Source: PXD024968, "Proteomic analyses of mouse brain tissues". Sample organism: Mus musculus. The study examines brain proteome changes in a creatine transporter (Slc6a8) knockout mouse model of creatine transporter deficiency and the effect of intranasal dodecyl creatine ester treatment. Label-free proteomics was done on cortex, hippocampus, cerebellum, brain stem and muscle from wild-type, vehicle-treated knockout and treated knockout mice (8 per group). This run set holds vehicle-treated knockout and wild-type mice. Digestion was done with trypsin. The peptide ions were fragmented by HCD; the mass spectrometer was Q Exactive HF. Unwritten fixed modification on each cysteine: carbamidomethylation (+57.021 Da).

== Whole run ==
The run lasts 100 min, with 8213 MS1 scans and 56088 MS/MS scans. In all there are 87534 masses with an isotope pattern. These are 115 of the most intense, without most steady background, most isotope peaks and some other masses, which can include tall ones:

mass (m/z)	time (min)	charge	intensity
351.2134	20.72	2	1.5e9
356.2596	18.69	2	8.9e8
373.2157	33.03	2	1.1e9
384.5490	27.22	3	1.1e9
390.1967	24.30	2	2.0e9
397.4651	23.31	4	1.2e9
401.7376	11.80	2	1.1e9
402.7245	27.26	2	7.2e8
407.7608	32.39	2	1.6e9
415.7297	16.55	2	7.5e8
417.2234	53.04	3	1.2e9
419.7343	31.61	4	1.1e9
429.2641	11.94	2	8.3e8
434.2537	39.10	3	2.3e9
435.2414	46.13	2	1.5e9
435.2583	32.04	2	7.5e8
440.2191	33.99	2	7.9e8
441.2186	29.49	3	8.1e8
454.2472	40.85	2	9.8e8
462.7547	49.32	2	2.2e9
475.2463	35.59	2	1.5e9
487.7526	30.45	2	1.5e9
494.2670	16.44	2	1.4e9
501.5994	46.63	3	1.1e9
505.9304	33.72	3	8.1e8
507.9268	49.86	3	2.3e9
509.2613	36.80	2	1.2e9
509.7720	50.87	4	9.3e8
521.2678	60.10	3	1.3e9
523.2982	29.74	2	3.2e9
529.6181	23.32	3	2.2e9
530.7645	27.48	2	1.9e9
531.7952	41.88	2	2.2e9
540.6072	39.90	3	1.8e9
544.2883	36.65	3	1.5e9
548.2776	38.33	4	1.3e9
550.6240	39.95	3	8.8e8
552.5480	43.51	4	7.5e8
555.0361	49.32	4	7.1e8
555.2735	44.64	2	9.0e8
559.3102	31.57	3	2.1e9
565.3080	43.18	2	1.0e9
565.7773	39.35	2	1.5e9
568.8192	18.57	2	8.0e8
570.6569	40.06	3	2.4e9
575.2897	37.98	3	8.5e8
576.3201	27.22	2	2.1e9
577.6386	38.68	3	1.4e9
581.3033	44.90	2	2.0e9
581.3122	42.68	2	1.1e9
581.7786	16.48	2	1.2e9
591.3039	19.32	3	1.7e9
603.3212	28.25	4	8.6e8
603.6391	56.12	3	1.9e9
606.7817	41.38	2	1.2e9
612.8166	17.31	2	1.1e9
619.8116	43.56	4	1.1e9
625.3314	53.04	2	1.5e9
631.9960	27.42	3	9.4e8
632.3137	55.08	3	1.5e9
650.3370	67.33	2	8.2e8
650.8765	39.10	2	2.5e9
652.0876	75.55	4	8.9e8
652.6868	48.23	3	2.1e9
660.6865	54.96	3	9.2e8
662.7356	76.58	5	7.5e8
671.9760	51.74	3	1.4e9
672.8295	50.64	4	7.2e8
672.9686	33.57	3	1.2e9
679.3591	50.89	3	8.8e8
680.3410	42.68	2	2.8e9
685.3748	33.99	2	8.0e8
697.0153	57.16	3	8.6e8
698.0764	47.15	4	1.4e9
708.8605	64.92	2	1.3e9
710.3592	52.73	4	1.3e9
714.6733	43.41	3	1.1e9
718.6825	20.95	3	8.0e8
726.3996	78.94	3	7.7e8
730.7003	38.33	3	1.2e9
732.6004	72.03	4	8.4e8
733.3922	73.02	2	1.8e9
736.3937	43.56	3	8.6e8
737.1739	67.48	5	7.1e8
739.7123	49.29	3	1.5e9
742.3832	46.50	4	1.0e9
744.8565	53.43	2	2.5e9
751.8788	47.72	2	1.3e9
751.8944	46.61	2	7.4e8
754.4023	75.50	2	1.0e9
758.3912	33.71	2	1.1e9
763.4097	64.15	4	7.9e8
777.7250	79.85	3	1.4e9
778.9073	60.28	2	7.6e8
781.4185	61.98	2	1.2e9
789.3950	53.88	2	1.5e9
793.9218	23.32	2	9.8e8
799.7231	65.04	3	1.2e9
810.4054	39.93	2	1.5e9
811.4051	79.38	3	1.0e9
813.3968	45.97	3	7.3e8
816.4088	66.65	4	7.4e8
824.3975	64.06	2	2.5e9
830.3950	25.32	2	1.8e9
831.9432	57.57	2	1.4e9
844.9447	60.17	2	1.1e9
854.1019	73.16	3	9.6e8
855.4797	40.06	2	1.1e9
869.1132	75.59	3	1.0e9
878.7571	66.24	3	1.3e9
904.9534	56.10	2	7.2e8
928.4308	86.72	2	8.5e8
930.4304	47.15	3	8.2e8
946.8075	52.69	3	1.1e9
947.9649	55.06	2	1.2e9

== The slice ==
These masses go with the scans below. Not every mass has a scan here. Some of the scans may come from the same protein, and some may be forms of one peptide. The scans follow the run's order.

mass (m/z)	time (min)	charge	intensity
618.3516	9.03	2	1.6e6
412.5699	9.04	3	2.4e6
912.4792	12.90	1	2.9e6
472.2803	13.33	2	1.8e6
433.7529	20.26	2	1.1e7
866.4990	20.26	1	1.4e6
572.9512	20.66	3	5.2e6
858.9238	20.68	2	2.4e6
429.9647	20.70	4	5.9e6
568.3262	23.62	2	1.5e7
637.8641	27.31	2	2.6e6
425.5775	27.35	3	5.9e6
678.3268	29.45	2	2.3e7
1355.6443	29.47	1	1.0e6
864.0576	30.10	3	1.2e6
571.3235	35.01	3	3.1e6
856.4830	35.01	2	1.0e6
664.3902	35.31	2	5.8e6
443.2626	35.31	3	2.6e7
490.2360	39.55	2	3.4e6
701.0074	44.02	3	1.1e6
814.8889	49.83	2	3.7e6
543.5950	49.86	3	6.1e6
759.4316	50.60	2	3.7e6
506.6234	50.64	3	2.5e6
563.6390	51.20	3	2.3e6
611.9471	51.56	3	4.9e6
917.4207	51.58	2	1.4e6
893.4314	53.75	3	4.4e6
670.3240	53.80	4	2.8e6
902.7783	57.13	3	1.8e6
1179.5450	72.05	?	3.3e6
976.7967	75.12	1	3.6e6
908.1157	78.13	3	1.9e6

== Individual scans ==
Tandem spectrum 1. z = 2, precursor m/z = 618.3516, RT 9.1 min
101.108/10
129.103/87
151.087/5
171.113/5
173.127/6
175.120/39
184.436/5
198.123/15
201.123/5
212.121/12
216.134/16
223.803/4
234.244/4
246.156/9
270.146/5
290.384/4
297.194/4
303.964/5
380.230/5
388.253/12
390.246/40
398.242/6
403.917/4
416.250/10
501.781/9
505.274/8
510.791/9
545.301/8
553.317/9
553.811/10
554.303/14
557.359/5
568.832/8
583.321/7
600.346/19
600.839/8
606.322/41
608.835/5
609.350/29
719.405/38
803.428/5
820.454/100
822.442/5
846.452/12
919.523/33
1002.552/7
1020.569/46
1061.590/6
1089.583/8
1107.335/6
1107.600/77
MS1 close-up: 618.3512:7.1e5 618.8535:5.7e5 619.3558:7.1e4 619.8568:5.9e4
Best hit: KSTVTITDSKR
Match confidence: very high
Other contenders: -
Peak annotations: y(1) at 175.120, y(3) at 390.246, y(4) at 505.274, y(5) at 606.322, y(6) at 719.405, y(7) at 820.454, y(8) at 919.523, y(9) at 1020.569, y(9)++ at 510.791, y(10) at 1107.600, y(10)++ at 554.303, b(2) at 216.134, b(4) at 416.250, b(8) at 846.452, b(10) at 1061.590, y(7)-NH3 at 803.428, y(9)-H2O at 1002.552, y(9)-H2O++ at 501.781, y(10)-H2O at 1089.583, y(10)-H2O++ at 545.301, b(2)-H2O at 198.123, b(4)-H2O at 398.242, a(1) at 101.108, a(4) at 388.253, parent-H2O++ at 609.350, internal-TV-CO at 173.127, internal-TV at 201.123

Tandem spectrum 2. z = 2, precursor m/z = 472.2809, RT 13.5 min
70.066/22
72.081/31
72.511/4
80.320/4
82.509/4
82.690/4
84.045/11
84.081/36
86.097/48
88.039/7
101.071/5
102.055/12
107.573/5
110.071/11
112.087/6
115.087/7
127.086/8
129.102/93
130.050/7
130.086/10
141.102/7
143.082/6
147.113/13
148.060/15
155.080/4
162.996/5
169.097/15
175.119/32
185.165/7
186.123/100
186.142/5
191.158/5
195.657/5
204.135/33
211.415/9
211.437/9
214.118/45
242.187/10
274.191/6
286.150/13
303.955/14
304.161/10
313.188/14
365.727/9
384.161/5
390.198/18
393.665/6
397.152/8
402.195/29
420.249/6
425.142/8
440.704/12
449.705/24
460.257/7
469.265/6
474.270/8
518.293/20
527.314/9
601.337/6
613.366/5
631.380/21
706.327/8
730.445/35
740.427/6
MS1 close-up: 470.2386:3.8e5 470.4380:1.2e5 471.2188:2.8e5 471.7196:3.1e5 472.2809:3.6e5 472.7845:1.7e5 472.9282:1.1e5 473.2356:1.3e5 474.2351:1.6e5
Best hit: NVVIKADGK
Match confidence: very high
Other contenders: -
Peak annotations: y(1) at 147.113, y(2) at 204.135, y(4) at 390.198, y(5) at 518.293, y(6) at 631.380, y(7) at 730.445, y(7)++ at 365.727, b(2) at 214.118, b(3) at 313.188, b(7) at 740.427, y(1)-H2O at 129.102, y(1)-NH3 at 130.086, y(6)-H2O at 613.366, a(2) at 186.123, internal-IK at 242.187, imm(V) at 72.081, imm(K-NH3) at 84.081, imm(L/I) at 86.097, imm(D) at 88.039

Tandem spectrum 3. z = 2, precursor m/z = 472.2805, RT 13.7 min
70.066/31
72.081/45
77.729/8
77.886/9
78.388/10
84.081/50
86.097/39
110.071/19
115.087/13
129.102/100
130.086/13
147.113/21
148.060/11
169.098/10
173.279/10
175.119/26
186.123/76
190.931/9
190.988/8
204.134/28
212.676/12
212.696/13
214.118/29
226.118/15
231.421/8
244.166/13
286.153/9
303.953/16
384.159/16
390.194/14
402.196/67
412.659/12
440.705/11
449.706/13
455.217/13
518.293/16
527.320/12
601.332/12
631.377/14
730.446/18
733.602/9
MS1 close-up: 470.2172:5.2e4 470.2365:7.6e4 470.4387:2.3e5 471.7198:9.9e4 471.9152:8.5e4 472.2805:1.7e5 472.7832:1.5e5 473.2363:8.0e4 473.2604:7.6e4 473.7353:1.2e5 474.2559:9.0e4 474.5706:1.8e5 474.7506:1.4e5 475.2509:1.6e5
Same precursor as scan 2 and at about the same time. Recurring here: that scan's b(2), y(1), y(2), y(4), y(5), y(6) and y(7).
Best hit: NVVIKADGK
Match confidence: very high
Other contenders: -
Peak annotations: y(1) at 147.113, y(2) at 204.134, y(4) at 390.194, y(5) at 518.293, y(6) at 631.377, y(7) at 730.446, b(2) at 214.118, y(1)-H2O at 129.102, y(1)-NH3 at 130.086, a(2) at 186.123, imm(V) at 72.081, imm(K-NH3) at 84.081, imm(L/I) at 86.097

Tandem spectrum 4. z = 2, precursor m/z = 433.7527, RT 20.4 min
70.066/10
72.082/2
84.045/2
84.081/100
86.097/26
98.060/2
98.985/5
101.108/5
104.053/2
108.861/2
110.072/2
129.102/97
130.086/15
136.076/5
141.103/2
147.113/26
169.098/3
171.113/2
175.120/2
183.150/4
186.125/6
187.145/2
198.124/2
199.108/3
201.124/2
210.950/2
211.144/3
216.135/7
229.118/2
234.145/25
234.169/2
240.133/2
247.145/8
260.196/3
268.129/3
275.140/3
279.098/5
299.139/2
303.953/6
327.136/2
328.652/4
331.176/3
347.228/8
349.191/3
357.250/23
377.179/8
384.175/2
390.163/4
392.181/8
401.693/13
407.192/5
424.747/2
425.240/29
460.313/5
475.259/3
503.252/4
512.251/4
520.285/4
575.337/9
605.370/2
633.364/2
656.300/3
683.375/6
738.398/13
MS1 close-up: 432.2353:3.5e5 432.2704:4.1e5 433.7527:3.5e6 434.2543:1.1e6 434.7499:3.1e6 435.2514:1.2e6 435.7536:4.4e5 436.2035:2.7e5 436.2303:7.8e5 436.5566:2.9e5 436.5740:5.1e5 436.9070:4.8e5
Best hit: KYDIISK
Match confidence: very high
Other contenders: -
Peak annotations: y(1) at 147.113, y(2) at 234.145, y(3) at 347.228, y(4) at 460.313, y(5) at 575.337, y(6) at 738.398, b(3) at 407.192, b(5) at 633.364, y(1)-H2O at 129.102, y(1)-NH3 at 130.086, y(2)-H2O at 216.135, b(2)-NH3 at 275.140, b(3)-NH3 at 390.163, b(4)-NH3 at 503.252, a(1) at 101.108, parent-H2O++ at 424.747, parent-NH3++ at 425.240, internal-YDI at 392.181, imm(K-NH3) at 84.081, imm(L/I) at 86.097, imm(Y) at 136.076

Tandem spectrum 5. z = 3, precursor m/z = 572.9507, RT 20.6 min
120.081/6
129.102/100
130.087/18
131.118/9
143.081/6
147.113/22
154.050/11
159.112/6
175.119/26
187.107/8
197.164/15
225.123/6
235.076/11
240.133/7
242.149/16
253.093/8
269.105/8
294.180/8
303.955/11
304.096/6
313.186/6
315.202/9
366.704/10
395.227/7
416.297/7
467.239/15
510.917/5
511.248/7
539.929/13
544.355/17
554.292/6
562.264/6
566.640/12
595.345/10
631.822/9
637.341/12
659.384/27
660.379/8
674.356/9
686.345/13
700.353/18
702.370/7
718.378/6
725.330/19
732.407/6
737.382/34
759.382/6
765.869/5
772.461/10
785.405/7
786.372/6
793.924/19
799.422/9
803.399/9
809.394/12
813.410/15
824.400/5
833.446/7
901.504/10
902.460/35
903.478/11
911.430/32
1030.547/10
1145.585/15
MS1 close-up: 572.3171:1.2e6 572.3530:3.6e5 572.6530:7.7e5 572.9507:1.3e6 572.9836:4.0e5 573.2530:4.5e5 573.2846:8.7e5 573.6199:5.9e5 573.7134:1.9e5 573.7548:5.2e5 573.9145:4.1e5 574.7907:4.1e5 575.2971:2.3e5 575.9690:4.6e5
Best hit: VSMHDEGKTHSITFK
Match confidence: very high
Other contenders: -
Peak annotations: y(1) at 147.113, y(2) at 294.180, y(3) at 395.227, y(5) at 595.345, y(6) at 732.407, y(6)++ at 366.704, y(7) at 833.446, y(11)++ at 631.822, y(12)++ at 700.353, y(12)+++ at 467.239, y(13)++ at 765.869, y(13)+++ at 510.917, y(14)++ at 809.394, y(14)+++ at 539.929, b(2) at 187.107, y(1)-H2O at 129.102, y(1)-NH3 at 130.087, a(2) at 159.112, imm(F) at 120.081, y(13)+++ iso1 at 511.248

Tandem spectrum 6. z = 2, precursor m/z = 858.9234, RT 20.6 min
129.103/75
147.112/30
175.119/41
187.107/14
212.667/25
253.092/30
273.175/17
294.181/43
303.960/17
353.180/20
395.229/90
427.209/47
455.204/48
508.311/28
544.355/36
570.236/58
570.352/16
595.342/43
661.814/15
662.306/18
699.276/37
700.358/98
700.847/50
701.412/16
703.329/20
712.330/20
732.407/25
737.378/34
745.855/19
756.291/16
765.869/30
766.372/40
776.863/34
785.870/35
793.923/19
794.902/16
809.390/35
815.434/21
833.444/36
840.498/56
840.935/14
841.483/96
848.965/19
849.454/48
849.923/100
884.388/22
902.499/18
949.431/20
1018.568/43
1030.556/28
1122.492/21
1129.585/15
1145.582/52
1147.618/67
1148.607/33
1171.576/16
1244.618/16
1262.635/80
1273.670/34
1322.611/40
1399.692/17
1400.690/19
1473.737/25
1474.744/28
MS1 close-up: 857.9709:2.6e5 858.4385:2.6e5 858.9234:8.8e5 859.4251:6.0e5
Same neutral mass as scan 5, in a different charge state and at about the same time. The peaks in common include that scan's y(2), y(3), y(5), y(6), y(7), y(12)++, y(13)++ and y(14)++.
Best hit: VSMHDEGKTHSITFK
Match confidence: very high
Other contenders: -
Peak annotations: y(1) at 147.112, y(2) at 294.181, y(3) at 395.229, y(4) at 508.311, y(5) at 595.342, y(6) at 732.407, y(7) at 833.444, y(9) at 1018.568, y(10) at 1147.618, y(11) at 1262.635, y(12) at 1399.692, y(12)++ at 700.358, y(13)++ at 765.869, y(14)++ at 809.390, b(2) at 187.107, b(4) at 455.204, b(5) at 570.236, b(6) at 699.276, b(7) at 756.291, b(8) at 884.388, b(10) at 1122.492, b(12) at 1322.611, b(12)++ at 661.814, b(13)++ at 712.330, b(14)++ at 785.870, y(1)-H2O at 129.103, y(7)-H2O at 815.434, y(10)-H2O at 1129.585, y(11)-H2O at 1244.618, b(13)-H2O++ at 703.329, b(14)-H2O++ at 776.863, a(4) at 427.209, parent-H2O++ at 849.923, internal-HD at 253.092, y(13)++ iso1 at 766.372, y(12) iso1 at 1400.690

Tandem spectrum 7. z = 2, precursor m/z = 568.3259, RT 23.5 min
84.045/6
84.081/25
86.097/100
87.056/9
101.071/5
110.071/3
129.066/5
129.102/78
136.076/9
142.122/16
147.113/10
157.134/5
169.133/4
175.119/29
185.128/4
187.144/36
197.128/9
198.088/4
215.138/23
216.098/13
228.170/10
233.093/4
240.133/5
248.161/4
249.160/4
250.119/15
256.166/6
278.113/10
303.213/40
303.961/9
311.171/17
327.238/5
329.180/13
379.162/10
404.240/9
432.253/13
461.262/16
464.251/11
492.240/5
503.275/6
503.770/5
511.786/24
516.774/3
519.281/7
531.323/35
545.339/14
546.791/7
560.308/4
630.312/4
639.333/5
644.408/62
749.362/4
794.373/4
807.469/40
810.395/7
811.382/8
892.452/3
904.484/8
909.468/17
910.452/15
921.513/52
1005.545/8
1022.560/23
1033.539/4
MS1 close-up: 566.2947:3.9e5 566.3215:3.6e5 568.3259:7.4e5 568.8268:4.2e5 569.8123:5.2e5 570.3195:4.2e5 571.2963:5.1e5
Best hit: ITNYIVEKR
Match confidence: low
Other contenders: ITNYVIEKR, very low
More than one peptide fits the precursor and some of the fragments.
Peak annotations for the first candidate: y(1) at 175.119, y(2) at 303.213, y(3) at 432.253, y(4) at 531.323, y(5) at 644.408, y(6) at 807.469, y(6)++ at 404.240, y(7) at 921.513, y(7)++ at 461.262, y(8) at 1022.560, y(8)++ at 511.786, b(2) at 215.138, b(3) at 329.180, b(4) at 492.240, y(7)-NH3 at 904.484, y(8)-NH3++ at 503.275, b(2)-H2O at 197.128, b(3)-H2O at 311.171, a(2) at 187.144, a(4) at 464.251, internal-TN-H2O at 198.088, internal-TN at 216.098, internal-NY-CO at 250.119, internal-NY at 278.113, internal-TNY at 379.162, imm(E-H2O) at 84.045, imm(K-NH3) at 84.081, imm(L/I) at 86.097, imm(N) at 87.056, imm(Y) at 136.076

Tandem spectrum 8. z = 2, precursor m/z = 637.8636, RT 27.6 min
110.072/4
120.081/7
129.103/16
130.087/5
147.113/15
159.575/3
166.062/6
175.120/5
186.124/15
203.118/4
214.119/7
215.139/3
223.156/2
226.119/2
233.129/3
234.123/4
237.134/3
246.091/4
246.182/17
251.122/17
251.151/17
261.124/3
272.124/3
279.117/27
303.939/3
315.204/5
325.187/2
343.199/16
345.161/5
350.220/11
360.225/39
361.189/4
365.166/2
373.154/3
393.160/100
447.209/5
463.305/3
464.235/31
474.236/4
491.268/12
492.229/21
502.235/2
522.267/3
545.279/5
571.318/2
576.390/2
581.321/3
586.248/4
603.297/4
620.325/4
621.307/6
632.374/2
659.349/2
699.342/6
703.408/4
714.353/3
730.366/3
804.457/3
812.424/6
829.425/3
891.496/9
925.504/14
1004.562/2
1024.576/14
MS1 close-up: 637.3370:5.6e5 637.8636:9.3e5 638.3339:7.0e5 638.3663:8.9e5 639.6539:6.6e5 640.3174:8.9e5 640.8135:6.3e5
Best hit: IHVLILHNCR
Match confidence: very high
Other contenders: -
Peak annotations: y(1) at 175.120, y(4) at 586.248, y(5) at 699.342, y(6) at 812.424, y(7) at 925.504, y(8) at 1024.576, y(9)++ at 581.321, b(2) at 251.151, b(3) at 350.220, b(4) at 463.305, b(5) at 576.390, a(2) at 223.156, imm(H) at 110.072

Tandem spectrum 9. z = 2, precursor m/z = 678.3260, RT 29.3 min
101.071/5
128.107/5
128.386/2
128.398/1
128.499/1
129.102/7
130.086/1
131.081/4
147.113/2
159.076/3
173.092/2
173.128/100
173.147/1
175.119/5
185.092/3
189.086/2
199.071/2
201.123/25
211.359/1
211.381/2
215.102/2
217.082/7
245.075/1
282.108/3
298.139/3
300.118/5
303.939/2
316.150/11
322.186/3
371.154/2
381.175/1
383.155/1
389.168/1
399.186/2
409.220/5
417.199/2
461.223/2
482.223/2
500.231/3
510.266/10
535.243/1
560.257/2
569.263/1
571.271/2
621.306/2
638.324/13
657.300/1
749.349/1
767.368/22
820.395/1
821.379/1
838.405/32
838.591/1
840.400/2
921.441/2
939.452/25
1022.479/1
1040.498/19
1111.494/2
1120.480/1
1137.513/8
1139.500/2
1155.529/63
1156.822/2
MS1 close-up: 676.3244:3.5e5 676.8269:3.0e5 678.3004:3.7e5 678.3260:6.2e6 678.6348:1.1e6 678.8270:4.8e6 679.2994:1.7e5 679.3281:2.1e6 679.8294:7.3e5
Best hit: TVDTTAEQTSFR
Match confidence: very high
Other contenders: -
Peak annotations: y(1) at 175.119, y(2) at 322.186, y(3) at 409.220, y(4) at 510.266, y(5) at 638.324, y(6) at 767.368, y(7) at 838.405, y(8) at 939.452, y(9) at 1040.498, y(10) at 1155.529, b(2) at 201.123, b(3) at 316.150, b(4) at 417.199, y(7)-H2O at 820.395, y(7)-NH3 at 821.379, y(8)-H2O at 921.441, y(8)-H2O++ at 461.223, y(10)-H2O at 1137.513, y(10)-H2O++ at 569.263, b(3)-H2O at 298.139, b(4)-H2O at 399.186, b(5)-H2O at 500.231, b(6)-H2O at 571.271, a(2) at 173.128, internal-TA at 173.092, internal-TS at 189.086, internal-DT-H2O at 199.071, internal-VD at 215.102, internal-DT at 217.082, internal-DTTA at 389.168, imm(Q) at 101.071

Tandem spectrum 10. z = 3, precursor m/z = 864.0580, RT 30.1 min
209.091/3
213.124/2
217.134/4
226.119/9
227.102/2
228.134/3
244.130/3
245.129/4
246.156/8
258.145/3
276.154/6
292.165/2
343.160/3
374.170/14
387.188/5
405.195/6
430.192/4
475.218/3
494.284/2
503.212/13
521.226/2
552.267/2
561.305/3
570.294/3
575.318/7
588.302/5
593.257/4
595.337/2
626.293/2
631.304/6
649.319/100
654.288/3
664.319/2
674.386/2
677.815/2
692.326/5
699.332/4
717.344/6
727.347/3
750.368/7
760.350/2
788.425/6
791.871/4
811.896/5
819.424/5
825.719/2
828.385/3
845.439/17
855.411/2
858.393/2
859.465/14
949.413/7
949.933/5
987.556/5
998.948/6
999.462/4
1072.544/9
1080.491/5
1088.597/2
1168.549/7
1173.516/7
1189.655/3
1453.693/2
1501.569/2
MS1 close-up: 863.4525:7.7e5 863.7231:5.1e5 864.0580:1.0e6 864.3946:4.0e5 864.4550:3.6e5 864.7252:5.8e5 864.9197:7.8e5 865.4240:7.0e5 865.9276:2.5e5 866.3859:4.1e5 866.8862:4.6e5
Best hit: DKGEYVCDCGTDTTKANVTVEAR isolated at M+1
Match confidence: very high
Other contenders: -
Peak annotations: y(2) at 246.156, y(5) at 575.318, y(6) at 674.386, y(7) at 788.425, y(8) at 859.465, y(9) at 987.556, y(9)++ at 494.284, y(10) at 1088.597, y(11) at 1189.655, y(11)++ at 595.337, y(15)++ at 811.896, y(17)++ at 949.413, y(18)++ at 998.948, y(19)++ at 1080.491, y(21)++ at 1173.516, b(2) at 244.130, b(4) at 430.192, b(5) at 593.257, b(6) at 692.326, b(13) at 1501.569, b(2)-H2O at 226.119, b(2)-NH3 at 227.102

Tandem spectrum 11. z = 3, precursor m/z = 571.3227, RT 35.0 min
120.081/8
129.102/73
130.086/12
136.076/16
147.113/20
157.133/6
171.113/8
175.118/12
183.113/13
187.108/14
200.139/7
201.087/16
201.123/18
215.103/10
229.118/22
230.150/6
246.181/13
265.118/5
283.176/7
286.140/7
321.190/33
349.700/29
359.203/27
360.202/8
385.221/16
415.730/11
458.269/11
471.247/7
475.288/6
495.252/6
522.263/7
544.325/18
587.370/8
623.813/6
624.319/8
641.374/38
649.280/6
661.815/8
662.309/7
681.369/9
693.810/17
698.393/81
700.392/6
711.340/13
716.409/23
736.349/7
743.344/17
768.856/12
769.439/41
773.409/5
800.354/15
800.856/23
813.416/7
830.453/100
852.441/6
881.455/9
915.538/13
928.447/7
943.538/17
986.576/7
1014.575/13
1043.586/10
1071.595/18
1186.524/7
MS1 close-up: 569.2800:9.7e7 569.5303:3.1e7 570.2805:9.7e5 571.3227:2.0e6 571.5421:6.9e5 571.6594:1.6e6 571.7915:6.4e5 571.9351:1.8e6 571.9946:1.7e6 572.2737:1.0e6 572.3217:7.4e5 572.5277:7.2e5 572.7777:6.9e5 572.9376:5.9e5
Best hit: FRVLAENLAGPGKPSR
Match confidence: very high
Other contenders: -
Peak annotations: y(1) at 175.118, y(3) at 359.203, y(5) at 544.325, y(6) at 641.374, y(6)++ at 321.190, y(7) at 698.393, y(7)++ at 349.700, y(8) at 769.439, y(8)++ at 385.221, b(5) at 587.370, b(6) at 716.409, b(7) at 830.453, b(7)++ at 415.730, b(8) at 943.538, b(9) at 1014.575, b(10) at 1071.595, y(7)-NH3 at 681.369, a(8) at 915.538, a(9) at 986.576, internal-AE at 201.087, internal-PGK at 283.176, imm(F) at 120.081
Likely interfering peptide: IDVAEEEKYDM(ox)EVK [z=3] - y(1) at 147.113, b(2) at 229.118, y(2) at 246.181, y(4) at 522.263, y(6) at 800.354, y(7) at 928.447, y(9) at 1186.524

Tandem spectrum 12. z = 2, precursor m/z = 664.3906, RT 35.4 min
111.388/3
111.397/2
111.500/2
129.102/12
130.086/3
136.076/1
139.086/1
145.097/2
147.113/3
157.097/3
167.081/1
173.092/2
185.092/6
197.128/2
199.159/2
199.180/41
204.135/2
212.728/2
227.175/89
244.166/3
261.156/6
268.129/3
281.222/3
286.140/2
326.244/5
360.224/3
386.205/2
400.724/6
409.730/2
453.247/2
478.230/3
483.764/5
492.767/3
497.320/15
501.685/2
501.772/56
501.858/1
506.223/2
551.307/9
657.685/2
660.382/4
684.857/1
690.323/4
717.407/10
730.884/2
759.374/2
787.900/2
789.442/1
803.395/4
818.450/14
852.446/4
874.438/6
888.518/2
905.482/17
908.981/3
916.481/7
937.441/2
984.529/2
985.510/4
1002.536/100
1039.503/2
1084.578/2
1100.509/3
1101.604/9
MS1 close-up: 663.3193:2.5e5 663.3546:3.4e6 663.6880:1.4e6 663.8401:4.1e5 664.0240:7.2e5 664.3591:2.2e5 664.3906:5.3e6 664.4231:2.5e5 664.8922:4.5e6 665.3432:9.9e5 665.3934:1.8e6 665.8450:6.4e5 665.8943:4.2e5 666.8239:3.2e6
Best hit: ILVPSTGYPRPK
Match confidence: very high
Other contenders: -
Peak annotations: y(1) at 147.113, y(2) at 244.166, y(4) at 497.320, y(5) at 660.382, y(6) at 717.407, y(7) at 818.450, y(7)++ at 409.730, y(8) at 905.482, y(8)++ at 453.247, y(9) at 1002.536, y(9)++ at 501.772, y(10) at 1101.604, y(10)++ at 551.307, b(2) at 227.175, b(3) at 326.244, y(1)-H2O at 129.102, y(1)-NH3 at 130.086, y(7)-H2O++ at 400.724, y(9)-H2O at 984.529, y(9)-NH3 at 985.510, y(9)-H2O++ at 492.767, y(10)-NH3 at 1084.578, a(2) at 199.180, internal-PS-CO at 157.097, internal-PS-H2O at 167.081, internal-PS at 185.092, internal-VP at 197.128, internal-PST-H2O at 268.129, internal-PST at 286.140, internal-PSTGY at 506.223, imm(Y) at 136.076

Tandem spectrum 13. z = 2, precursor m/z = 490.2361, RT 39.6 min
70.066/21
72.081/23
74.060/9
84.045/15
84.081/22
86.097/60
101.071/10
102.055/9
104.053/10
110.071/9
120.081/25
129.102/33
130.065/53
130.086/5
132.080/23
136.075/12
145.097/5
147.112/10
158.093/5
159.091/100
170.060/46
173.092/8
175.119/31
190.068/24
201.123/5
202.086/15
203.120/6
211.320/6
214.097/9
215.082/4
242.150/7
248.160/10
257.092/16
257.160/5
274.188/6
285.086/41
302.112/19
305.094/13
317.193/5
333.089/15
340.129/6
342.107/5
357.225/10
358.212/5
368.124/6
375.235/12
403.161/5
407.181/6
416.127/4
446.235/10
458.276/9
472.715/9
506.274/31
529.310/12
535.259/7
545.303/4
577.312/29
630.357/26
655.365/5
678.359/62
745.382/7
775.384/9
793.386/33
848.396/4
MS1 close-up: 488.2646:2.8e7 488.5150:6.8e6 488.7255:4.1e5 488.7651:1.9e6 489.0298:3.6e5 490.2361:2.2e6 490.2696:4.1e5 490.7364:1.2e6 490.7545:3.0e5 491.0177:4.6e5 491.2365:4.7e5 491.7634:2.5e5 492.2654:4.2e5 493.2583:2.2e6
Best hit: WDTAMTVR
Match confidence: very high
Other contenders: -
Peak annotations: y(1) at 175.119, y(2) at 274.188, y(3) at 375.235, y(4) at 506.274, y(5) at 577.312, y(6) at 678.359, y(7) at 793.386, b(2) at 302.112, b(3) at 403.161, y(1)-NH3 at 158.093, y(2)-NH3 at 257.160, y(3)-H2O at 357.225, y(3)-NH3 at 358.212, imm(V) at 72.081, imm(T) at 74.060, imm(M) at 104.053, imm(W) at 159.091

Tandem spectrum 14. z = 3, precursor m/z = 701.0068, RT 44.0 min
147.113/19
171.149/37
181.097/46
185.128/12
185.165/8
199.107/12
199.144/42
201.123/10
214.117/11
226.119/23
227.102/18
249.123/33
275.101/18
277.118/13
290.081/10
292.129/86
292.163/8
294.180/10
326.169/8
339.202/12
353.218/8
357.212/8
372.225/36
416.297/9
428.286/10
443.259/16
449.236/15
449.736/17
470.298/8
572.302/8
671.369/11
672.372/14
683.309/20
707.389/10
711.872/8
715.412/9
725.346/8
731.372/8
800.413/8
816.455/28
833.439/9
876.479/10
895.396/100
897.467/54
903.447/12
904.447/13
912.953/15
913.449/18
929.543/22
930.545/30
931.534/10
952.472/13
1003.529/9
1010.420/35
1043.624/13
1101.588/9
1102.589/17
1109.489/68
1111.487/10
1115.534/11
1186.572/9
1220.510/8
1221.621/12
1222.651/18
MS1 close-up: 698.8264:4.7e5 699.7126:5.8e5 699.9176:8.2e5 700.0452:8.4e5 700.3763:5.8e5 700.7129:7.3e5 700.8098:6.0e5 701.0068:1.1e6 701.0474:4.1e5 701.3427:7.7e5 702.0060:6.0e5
Best hit: FECEISKENEKVQWFK
Match confidence: high
Other contenders: -
Peak annotations: y(1) at 147.113, y(2) at 294.180, y(5) at 707.389, y(11)++ at 711.872, y(14)++ at 912.953, b(2) at 277.118, a(2) at 249.123, y(14)++ iso1 at 913.449
Likely interfering peptide: VVVTAYKDPQVPEVEAPQK [z=3] - b(2) at 199.144, y(3) at 372.225, y(4) at 443.259, b(5) at 470.298, y(5) at 572.302, y(6) at 671.369, y(7) at 800.413, b(8) at 876.479, y(8) at 897.467, b(10) at 1101.588

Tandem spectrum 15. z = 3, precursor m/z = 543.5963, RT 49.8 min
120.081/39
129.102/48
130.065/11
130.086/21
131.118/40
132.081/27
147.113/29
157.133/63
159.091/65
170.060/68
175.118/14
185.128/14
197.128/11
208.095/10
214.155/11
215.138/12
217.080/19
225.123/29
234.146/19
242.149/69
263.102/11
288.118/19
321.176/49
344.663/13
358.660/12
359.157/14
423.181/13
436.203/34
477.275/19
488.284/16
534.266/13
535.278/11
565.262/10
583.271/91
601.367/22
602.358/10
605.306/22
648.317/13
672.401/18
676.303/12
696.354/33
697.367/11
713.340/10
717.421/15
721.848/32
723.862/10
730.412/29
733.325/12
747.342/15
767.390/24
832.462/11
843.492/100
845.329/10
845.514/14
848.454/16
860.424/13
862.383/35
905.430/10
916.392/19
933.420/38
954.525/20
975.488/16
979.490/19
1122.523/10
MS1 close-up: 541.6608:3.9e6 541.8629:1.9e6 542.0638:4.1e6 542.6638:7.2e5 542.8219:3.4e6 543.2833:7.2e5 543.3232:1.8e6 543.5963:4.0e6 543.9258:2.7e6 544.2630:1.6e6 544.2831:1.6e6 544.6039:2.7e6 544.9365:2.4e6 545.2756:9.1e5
Best hit: WFRNEEAIFDSSK
Match confidence: very high
Other contenders: -
Peak annotations: y(1) at 147.113, y(2) at 234.146, y(3) at 321.176, y(4) at 436.203, y(5) at 583.271, y(6) at 696.354, y(7) at 767.390, y(11)++ at 648.317, y(12)++ at 721.848, b(6) at 862.383, b(7) at 933.420, y(1)-H2O at 129.102, y(1)-NH3 at 130.086, y(5)-H2O at 565.262, y(12)-NH3++ at 713.340, b(5)-NH3++ at 358.660, b(6)-NH3++ at 423.181, b(7)-NH3 at 916.392, b(12)-NH3++ at 733.325, a(7) at 905.430, imm(F) at 120.081, imm(W) at 159.091

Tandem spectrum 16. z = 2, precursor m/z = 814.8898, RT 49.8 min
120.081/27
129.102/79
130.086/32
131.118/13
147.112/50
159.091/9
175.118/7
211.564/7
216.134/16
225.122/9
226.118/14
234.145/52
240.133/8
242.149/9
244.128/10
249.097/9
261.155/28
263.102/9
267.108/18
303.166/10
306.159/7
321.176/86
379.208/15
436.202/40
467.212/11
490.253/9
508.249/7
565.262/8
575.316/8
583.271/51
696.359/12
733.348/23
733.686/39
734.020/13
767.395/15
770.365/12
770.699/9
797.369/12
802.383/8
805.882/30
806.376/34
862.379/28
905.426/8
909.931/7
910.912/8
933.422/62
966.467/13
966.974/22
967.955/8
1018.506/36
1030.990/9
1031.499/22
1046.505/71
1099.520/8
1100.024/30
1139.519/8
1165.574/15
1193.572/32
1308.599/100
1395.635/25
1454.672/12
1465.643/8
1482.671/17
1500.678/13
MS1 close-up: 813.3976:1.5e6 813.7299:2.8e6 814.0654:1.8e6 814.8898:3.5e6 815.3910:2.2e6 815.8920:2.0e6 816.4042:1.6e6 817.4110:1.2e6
Same neutral mass as scan 15, at another charge and at about the same time. Shared peaks include scan 15's b(7), y(1), y(2), y(3), y(4), y(5), y(6) and y(7).
Best hit: WFRNEEAIFDSSK
Match confidence: very high
Other contenders: -
Peak annotations: y(1) at 147.112, y(2) at 234.145, y(3) at 321.176, y(4) at 436.202, y(5) at 583.271, y(6) at 696.359, y(7) at 767.395, y(10) at 1139.519, b(3) at 490.253, b(5) at 733.348, b(6) at 862.379, b(7) at 933.422, b(7)++ at 467.212, b(8) at 1046.505, b(9) at 1193.572, b(10) at 1308.599, b(11) at 1395.635, b(12) at 1482.671, y(1)-H2O at 129.102, y(1)-NH3 at 130.086, y(2)-H2O at 216.134, y(3)-H2O at 303.166, y(5)-H2O at 565.262, b(12)-NH3 at 1465.643, a(2) at 306.159, a(7) at 905.426, a(8) at 1018.506, a(9) at 1165.574, a(12) at 1454.672, parent-H2O++ at 805.882, parent-NH3++ at 806.376, internal-FD at 263.102, imm(F) at 120.081, imm(W) at 159.091

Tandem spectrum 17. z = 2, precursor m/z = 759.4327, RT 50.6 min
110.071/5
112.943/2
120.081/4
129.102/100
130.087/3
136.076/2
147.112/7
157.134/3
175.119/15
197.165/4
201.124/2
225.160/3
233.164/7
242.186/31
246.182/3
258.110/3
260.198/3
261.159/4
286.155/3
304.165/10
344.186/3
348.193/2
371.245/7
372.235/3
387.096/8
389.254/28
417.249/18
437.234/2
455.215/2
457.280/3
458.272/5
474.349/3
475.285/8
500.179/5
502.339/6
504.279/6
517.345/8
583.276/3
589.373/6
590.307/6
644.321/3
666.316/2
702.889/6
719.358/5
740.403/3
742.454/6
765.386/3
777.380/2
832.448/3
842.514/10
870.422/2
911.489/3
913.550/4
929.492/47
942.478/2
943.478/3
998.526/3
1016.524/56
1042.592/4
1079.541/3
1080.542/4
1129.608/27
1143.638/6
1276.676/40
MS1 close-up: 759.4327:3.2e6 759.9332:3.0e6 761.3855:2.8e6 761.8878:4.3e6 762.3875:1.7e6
Best hit: LKFISPLEDQTVK
Match confidence: very high
Other contenders: -
Peak annotations: y(1) at 147.112, y(2) at 246.182, y(4) at 475.285, y(6) at 719.358, y(8) at 929.492, y(9) at 1016.524, y(10) at 1129.608, y(11) at 1276.676, y(12)++ at 702.889, b(2) at 242.186, b(3) at 389.254, b(4) at 502.339, b(5) at 589.373, y(1)-H2O at 129.102, y(1)-NH3 at 130.087, y(4)-H2O at 457.280, y(8)-H2O at 911.489, b(2)-NH3 at 225.160, b(3)-H2O at 371.245, internal-IS at 201.124, internal-FI-CO at 233.164, internal-FI at 261.159, internal-FIS at 348.193, internal-PLED at 455.215, imm(F) at 120.081

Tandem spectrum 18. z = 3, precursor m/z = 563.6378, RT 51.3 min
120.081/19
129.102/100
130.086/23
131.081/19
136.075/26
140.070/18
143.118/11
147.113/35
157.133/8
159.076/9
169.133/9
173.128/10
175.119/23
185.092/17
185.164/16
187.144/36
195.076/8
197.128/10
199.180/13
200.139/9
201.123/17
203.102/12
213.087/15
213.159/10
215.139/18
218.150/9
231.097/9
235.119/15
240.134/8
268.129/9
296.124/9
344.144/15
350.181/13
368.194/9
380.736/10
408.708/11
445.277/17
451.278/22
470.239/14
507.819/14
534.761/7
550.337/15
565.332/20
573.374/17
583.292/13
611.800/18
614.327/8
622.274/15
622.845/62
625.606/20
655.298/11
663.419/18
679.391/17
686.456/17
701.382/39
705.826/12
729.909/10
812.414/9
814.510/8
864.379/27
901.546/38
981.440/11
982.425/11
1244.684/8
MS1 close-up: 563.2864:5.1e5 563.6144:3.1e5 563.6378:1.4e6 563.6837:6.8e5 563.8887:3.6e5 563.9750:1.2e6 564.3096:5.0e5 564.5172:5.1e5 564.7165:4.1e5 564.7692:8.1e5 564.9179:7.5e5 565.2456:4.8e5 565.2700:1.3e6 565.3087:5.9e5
Best hit: ETTLDDISQIKAQVK
Match confidence: very high
Other contenders: -
Peak annotations: y(1) at 147.113, y(4) at 445.277, y(5) at 573.374, y(6) at 686.456, y(7) at 814.510, y(8) at 901.546, y(8)++ at 451.278, y(9)++ at 507.819, y(10)++ at 565.332, y(11) at 1244.684, y(11)++ at 622.845, y(12)++ at 679.391, y(13)++ at 729.909, b(2) at 231.097, y(1)-H2O at 129.102, y(1)-NH3 at 130.086, y(11)-NH3++ at 614.327, b(2)-H2O at 213.087, a(2) at 203.102, internal-LDD at 344.144

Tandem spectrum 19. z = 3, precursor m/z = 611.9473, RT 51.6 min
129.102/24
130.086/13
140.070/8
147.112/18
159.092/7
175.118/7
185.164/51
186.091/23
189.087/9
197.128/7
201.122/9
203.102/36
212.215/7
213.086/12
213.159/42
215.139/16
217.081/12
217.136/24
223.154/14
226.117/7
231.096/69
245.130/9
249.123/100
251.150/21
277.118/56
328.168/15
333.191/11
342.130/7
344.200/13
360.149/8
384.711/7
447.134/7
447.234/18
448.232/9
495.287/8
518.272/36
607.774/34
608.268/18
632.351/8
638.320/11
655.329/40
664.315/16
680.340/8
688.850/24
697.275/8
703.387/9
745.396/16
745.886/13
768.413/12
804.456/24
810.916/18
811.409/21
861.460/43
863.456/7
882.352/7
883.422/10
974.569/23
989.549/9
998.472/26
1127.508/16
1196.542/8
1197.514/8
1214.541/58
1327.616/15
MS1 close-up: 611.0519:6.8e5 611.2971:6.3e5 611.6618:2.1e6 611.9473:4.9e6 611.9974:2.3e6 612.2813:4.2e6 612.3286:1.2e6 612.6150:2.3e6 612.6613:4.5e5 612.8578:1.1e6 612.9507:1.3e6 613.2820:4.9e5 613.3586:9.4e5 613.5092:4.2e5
Best hit: FETEISEDDIHANWK
Match confidence: very high
Other contenders: -
Peak annotations: y(1) at 147.112, y(2) at 333.191, y(3) at 447.234, y(4) at 518.272, y(5) at 655.329, y(5)++ at 328.168, y(6) at 768.413, y(6)++ at 384.711, y(8) at 998.472, y(9) at 1127.508, y(10) at 1214.541, y(10)++ at 607.774, y(11) at 1327.616, y(11)++ at 664.315, b(2) at 277.118, y(1)-H2O at 129.102, y(1)-NH3 at 130.086, y(10)-NH3 at 1197.514, a(2) at 249.123, internal-SE-CO at 189.087, internal-IS at 201.122, internal-ET-CO at 203.102, internal-ET-H2O at 213.086, internal-SE at 217.081, internal-IH-CO at 223.154, internal-ET at 231.096, internal-IH at 251.150, internal-SEDD at 447.134, imm(W) at 159.092

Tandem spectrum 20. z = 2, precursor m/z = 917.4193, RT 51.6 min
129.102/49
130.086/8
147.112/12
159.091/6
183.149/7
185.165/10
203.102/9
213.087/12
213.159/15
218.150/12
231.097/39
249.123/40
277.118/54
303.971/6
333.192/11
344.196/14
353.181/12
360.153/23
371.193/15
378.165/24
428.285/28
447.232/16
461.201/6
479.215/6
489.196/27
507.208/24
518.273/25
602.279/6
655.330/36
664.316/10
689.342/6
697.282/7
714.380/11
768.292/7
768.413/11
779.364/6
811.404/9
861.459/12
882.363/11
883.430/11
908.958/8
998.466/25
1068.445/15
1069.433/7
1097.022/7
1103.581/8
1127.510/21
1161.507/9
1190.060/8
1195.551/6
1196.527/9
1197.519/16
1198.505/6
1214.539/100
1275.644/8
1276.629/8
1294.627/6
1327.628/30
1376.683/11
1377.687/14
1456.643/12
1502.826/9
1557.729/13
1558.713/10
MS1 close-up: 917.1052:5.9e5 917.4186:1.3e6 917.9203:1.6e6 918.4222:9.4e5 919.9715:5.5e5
Same neutral mass as scan 19, at another charge and at about the same time. Recurring here: that scan's y(4), y(5), y(6), y(8), y(9), y(10), y(11) and y(11)++.
Best hit: FETEISEDDIHANWK
Match confidence: very high
Other contenders: -
Peak annotations: y(1) at 147.112, y(2) at 333.192, y(3) at 447.232, y(4) at 518.273, y(5) at 655.330, y(6) at 768.413, y(8) at 998.466, y(9) at 1127.510, y(10) at 1214.539, y(11) at 1327.628, y(11)++ at 664.316, y(13) at 1557.729, y(13)++ at 779.364, b(2) at 277.118, b(3) at 378.165, b(4) at 507.208, y(1)-H2O at 129.102, y(1)-NH3 at 130.086, y(10)-H2O at 1196.527, y(10)-NH3 at 1197.519, b(3)-H2O at 360.153, b(4)-H2O at 489.196, b(5)-H2O at 602.279, a(2) at 249.123, a(4) at 479.215, internal-ET-CO at 203.102, internal-ET-H2O at 213.087, internal-ET at 231.097, imm(W) at 159.091

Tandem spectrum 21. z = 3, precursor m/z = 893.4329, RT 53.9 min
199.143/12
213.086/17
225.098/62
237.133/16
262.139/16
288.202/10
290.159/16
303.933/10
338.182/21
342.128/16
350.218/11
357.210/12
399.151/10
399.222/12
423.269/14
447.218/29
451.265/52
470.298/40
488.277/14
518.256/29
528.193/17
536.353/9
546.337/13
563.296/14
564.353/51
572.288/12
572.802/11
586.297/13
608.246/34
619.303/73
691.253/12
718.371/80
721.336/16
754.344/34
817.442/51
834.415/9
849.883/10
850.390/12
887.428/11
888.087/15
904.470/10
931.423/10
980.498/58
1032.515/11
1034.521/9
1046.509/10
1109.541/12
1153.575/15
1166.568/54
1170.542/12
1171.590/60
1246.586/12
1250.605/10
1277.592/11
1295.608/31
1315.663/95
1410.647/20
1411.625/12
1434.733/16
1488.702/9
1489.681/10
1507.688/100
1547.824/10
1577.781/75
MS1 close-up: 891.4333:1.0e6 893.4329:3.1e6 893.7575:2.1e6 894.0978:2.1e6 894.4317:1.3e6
Best hit: HSLIIKDCGFPDEGEYVVTAGQDK
Match confidence: very high
Other contenders: -
Peak annotations: y(2) at 262.139, y(4) at 447.218, y(5) at 518.256, y(6) at 619.303, y(7) at 718.371, y(8) at 817.442, y(9) at 980.498, y(10) at 1109.541, y(11) at 1166.568, y(12) at 1295.608, y(13) at 1410.647, y(14) at 1507.688, y(14)++ at 754.344, b(2) at 225.098, b(3) at 338.182, b(4) at 451.265, b(5) at 564.353, b(10) at 1171.590, b(10)++ at 586.297, b(16)++ at 931.423, y(12)-H2O at 1277.592, y(14)-H2O at 1489.681, b(5)-H2O at 546.337, b(10)-H2O at 1153.575, a(4) at 423.269, a(5) at 536.353, parent-H2O+++ at 887.428, internal-VV at 199.143, internal-PD at 213.086, internal-PDE at 342.128, internal-IKD at 357.210, internal-PDEG at 399.151, internal-IIKD at 470.298, internal-PDEGE at 528.193, internal-PDEGEY at 691.253

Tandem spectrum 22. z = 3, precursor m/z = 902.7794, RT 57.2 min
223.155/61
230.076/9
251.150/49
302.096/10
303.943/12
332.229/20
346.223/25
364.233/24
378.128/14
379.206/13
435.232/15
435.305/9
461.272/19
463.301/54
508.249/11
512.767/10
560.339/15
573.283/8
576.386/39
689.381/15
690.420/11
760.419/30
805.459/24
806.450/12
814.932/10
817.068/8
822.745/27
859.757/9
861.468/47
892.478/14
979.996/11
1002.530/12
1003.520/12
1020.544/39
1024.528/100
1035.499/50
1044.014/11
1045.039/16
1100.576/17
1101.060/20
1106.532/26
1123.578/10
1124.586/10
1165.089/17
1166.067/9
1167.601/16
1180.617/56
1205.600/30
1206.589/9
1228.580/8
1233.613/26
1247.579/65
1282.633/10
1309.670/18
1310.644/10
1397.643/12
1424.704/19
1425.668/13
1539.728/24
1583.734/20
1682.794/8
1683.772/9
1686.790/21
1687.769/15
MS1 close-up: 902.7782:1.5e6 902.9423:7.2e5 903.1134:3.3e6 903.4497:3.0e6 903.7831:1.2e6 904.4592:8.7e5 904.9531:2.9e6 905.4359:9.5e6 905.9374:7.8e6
Best hit: HILVINDSQFDDEGVYTAEVEGKK
Match confidence: very high
Other contenders: -
Peak annotations: y(3) at 332.229, y(4) at 461.272, y(5) at 560.339, y(6) at 689.381, y(7) at 760.419, y(8) at 861.468, y(9) at 1024.528, y(9)++ at 512.767, y(10) at 1123.578, y(11) at 1180.617, y(12) at 1309.670, y(13) at 1424.704, y(14) at 1539.728, y(15) at 1686.790, y(22)++ at 1228.580, b(2) at 251.150, b(3) at 364.233, b(4) at 463.301, b(5) at 576.386, b(6) at 690.420, b(7) at 805.459, b(8) at 892.478, b(9) at 1020.544, b(10) at 1167.601, b(11) at 1282.633, b(12) at 1397.643, b(14) at 1583.734, b(15) at 1682.794, b(3)-H2O at 346.223, b(9)-H2O at 1002.530, b(9)-NH3 at 1003.520, a(2) at 223.155, a(4) at 435.305, internal-ND at 230.076, internal-DEG at 302.096, internal-FDD at 378.128, y(10) iso1 at 1124.586

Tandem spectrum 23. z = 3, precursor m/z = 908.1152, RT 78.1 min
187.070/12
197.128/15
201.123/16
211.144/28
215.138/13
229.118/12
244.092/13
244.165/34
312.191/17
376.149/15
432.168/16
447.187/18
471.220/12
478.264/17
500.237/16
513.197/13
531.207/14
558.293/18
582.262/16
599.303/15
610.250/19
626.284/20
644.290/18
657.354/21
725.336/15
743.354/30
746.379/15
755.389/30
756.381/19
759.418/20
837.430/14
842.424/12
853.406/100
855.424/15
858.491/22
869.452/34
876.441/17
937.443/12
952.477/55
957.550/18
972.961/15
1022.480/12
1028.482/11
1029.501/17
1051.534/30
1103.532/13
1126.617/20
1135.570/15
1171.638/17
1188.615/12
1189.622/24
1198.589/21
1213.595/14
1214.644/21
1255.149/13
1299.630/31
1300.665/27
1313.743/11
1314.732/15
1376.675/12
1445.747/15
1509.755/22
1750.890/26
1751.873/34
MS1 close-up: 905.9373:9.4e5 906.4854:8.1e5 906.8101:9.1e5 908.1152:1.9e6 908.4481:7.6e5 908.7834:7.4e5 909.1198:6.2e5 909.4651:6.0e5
Best hit: TADQDLVVDAGQPLTM(ox)VVPYDAYPK
Match confidence: very high
Other contenders: -
Peak annotations: y(2) at 244.165, y(4) at 478.264, y(7) at 853.406, y(8) at 952.477, y(9) at 1051.534, y(10) at 1198.589, y(11) at 1299.630, y(13) at 1509.755, y(13)++ at 755.389, b(5) at 531.207, b(6) at 644.290, b(7) at 743.354, b(8) at 842.424, b(10) at 1028.482, y(13)-H2O++ at 746.379, b(5)-H2O at 513.197, b(6)-H2O at 626.284, b(7)-H2O at 725.336, internal-DAG at 244.092, internal-PLT at 312.191, internal-PYD at 376.149, internal-PYDA at 447.187, internal-PLTM(ox)V at 558.293, internal-PYDAY at 610.250

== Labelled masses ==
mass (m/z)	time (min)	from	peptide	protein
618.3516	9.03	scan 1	KSTVTITDSKR	Ttn
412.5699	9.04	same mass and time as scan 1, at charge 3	KSTVTITDSKR	Ttn
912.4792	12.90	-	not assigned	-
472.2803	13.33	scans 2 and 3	NVVIKADGK	Ttn
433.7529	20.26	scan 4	KYDIISK	Ttn
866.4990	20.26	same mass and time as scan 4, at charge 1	KYDIISK	Ttn
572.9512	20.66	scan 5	VSMHDEGKTHSITFK	Ttn
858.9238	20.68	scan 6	VSMHDEGKTHSITFK	Ttn
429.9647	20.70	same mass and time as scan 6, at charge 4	VSMHDEGKTHSITFK	Ttn
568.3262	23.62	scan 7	ITNYIVEKR (uncertain)	Ttn, if the peptide is right
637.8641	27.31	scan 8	IHVLILHNCR	Ttn
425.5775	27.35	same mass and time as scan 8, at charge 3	IHVLILHNCR	Ttn
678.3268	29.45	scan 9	TVDTTAEQTSFR	Ttn
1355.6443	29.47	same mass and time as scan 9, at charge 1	TVDTTAEQTSFR	Ttn
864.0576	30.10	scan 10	DKGEYVCDCGTDTTKANVTVEAR isolated at M+1	Ttn
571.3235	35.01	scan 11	FRVLAENLAGPGKPSR	Ttn
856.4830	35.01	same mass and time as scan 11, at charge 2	FRVLAENLAGPGKPSR	Ttn
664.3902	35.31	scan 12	ILVPSTGYPRPK	Ttn
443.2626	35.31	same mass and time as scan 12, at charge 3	ILVPSTGYPRPK	Ttn
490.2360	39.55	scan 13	WDTAMTVR	Ttn
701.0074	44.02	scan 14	FECEISKENEKVQWFK	Ttn
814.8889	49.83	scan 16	WFRNEEAIFDSSK	Ttn
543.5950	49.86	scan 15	WFRNEEAIFDSSK	Ttn
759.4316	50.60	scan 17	LKFISPLEDQTVK	Ttn
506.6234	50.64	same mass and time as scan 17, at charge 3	LKFISPLEDQTVK	Ttn
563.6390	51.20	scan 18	ETTLDDISQIKAQVK	Ttn
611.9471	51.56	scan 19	FETEISEDDIHANWK	Ttn
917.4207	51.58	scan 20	FETEISEDDIHANWK	Ttn
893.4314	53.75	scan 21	HSLIIKDCGFPDEGEYVVTAGQDK	Ttn
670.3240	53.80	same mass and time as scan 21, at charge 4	HSLIIKDCGFPDEGEYVVTAGQDK	Ttn
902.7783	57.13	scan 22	HILVINDSQFDDEGVYTAEVEGKK	Ttn
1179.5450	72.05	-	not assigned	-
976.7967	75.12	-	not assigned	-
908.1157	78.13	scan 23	TADQDLVVDAGQPLTM(ox)VVPYDAYPK	Ttn

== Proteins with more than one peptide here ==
- Scans 1, 2, 3, 4, 5, 6, 8, 9, 10, 11, 12, 13, 14, 15, 16, 17, 18, 19, 20, 21, 22 and 23: 18 peptides of Titin (Ttn, A2ASS6). These scans cover residues 13328-13351, 13363-13375, 13423-13437, 13516-13538, 13763-13777, 13851-13859, 13915-13929, 13949-13958, 14182-14197, 14207-14213, 14461-14473, 14577-14600, 14793-14817, 14833-14844, 15026-15033, 15203-15214, 15534-15544 and 15744-15759 of its 35213 residues. Scan 7 may belong here too.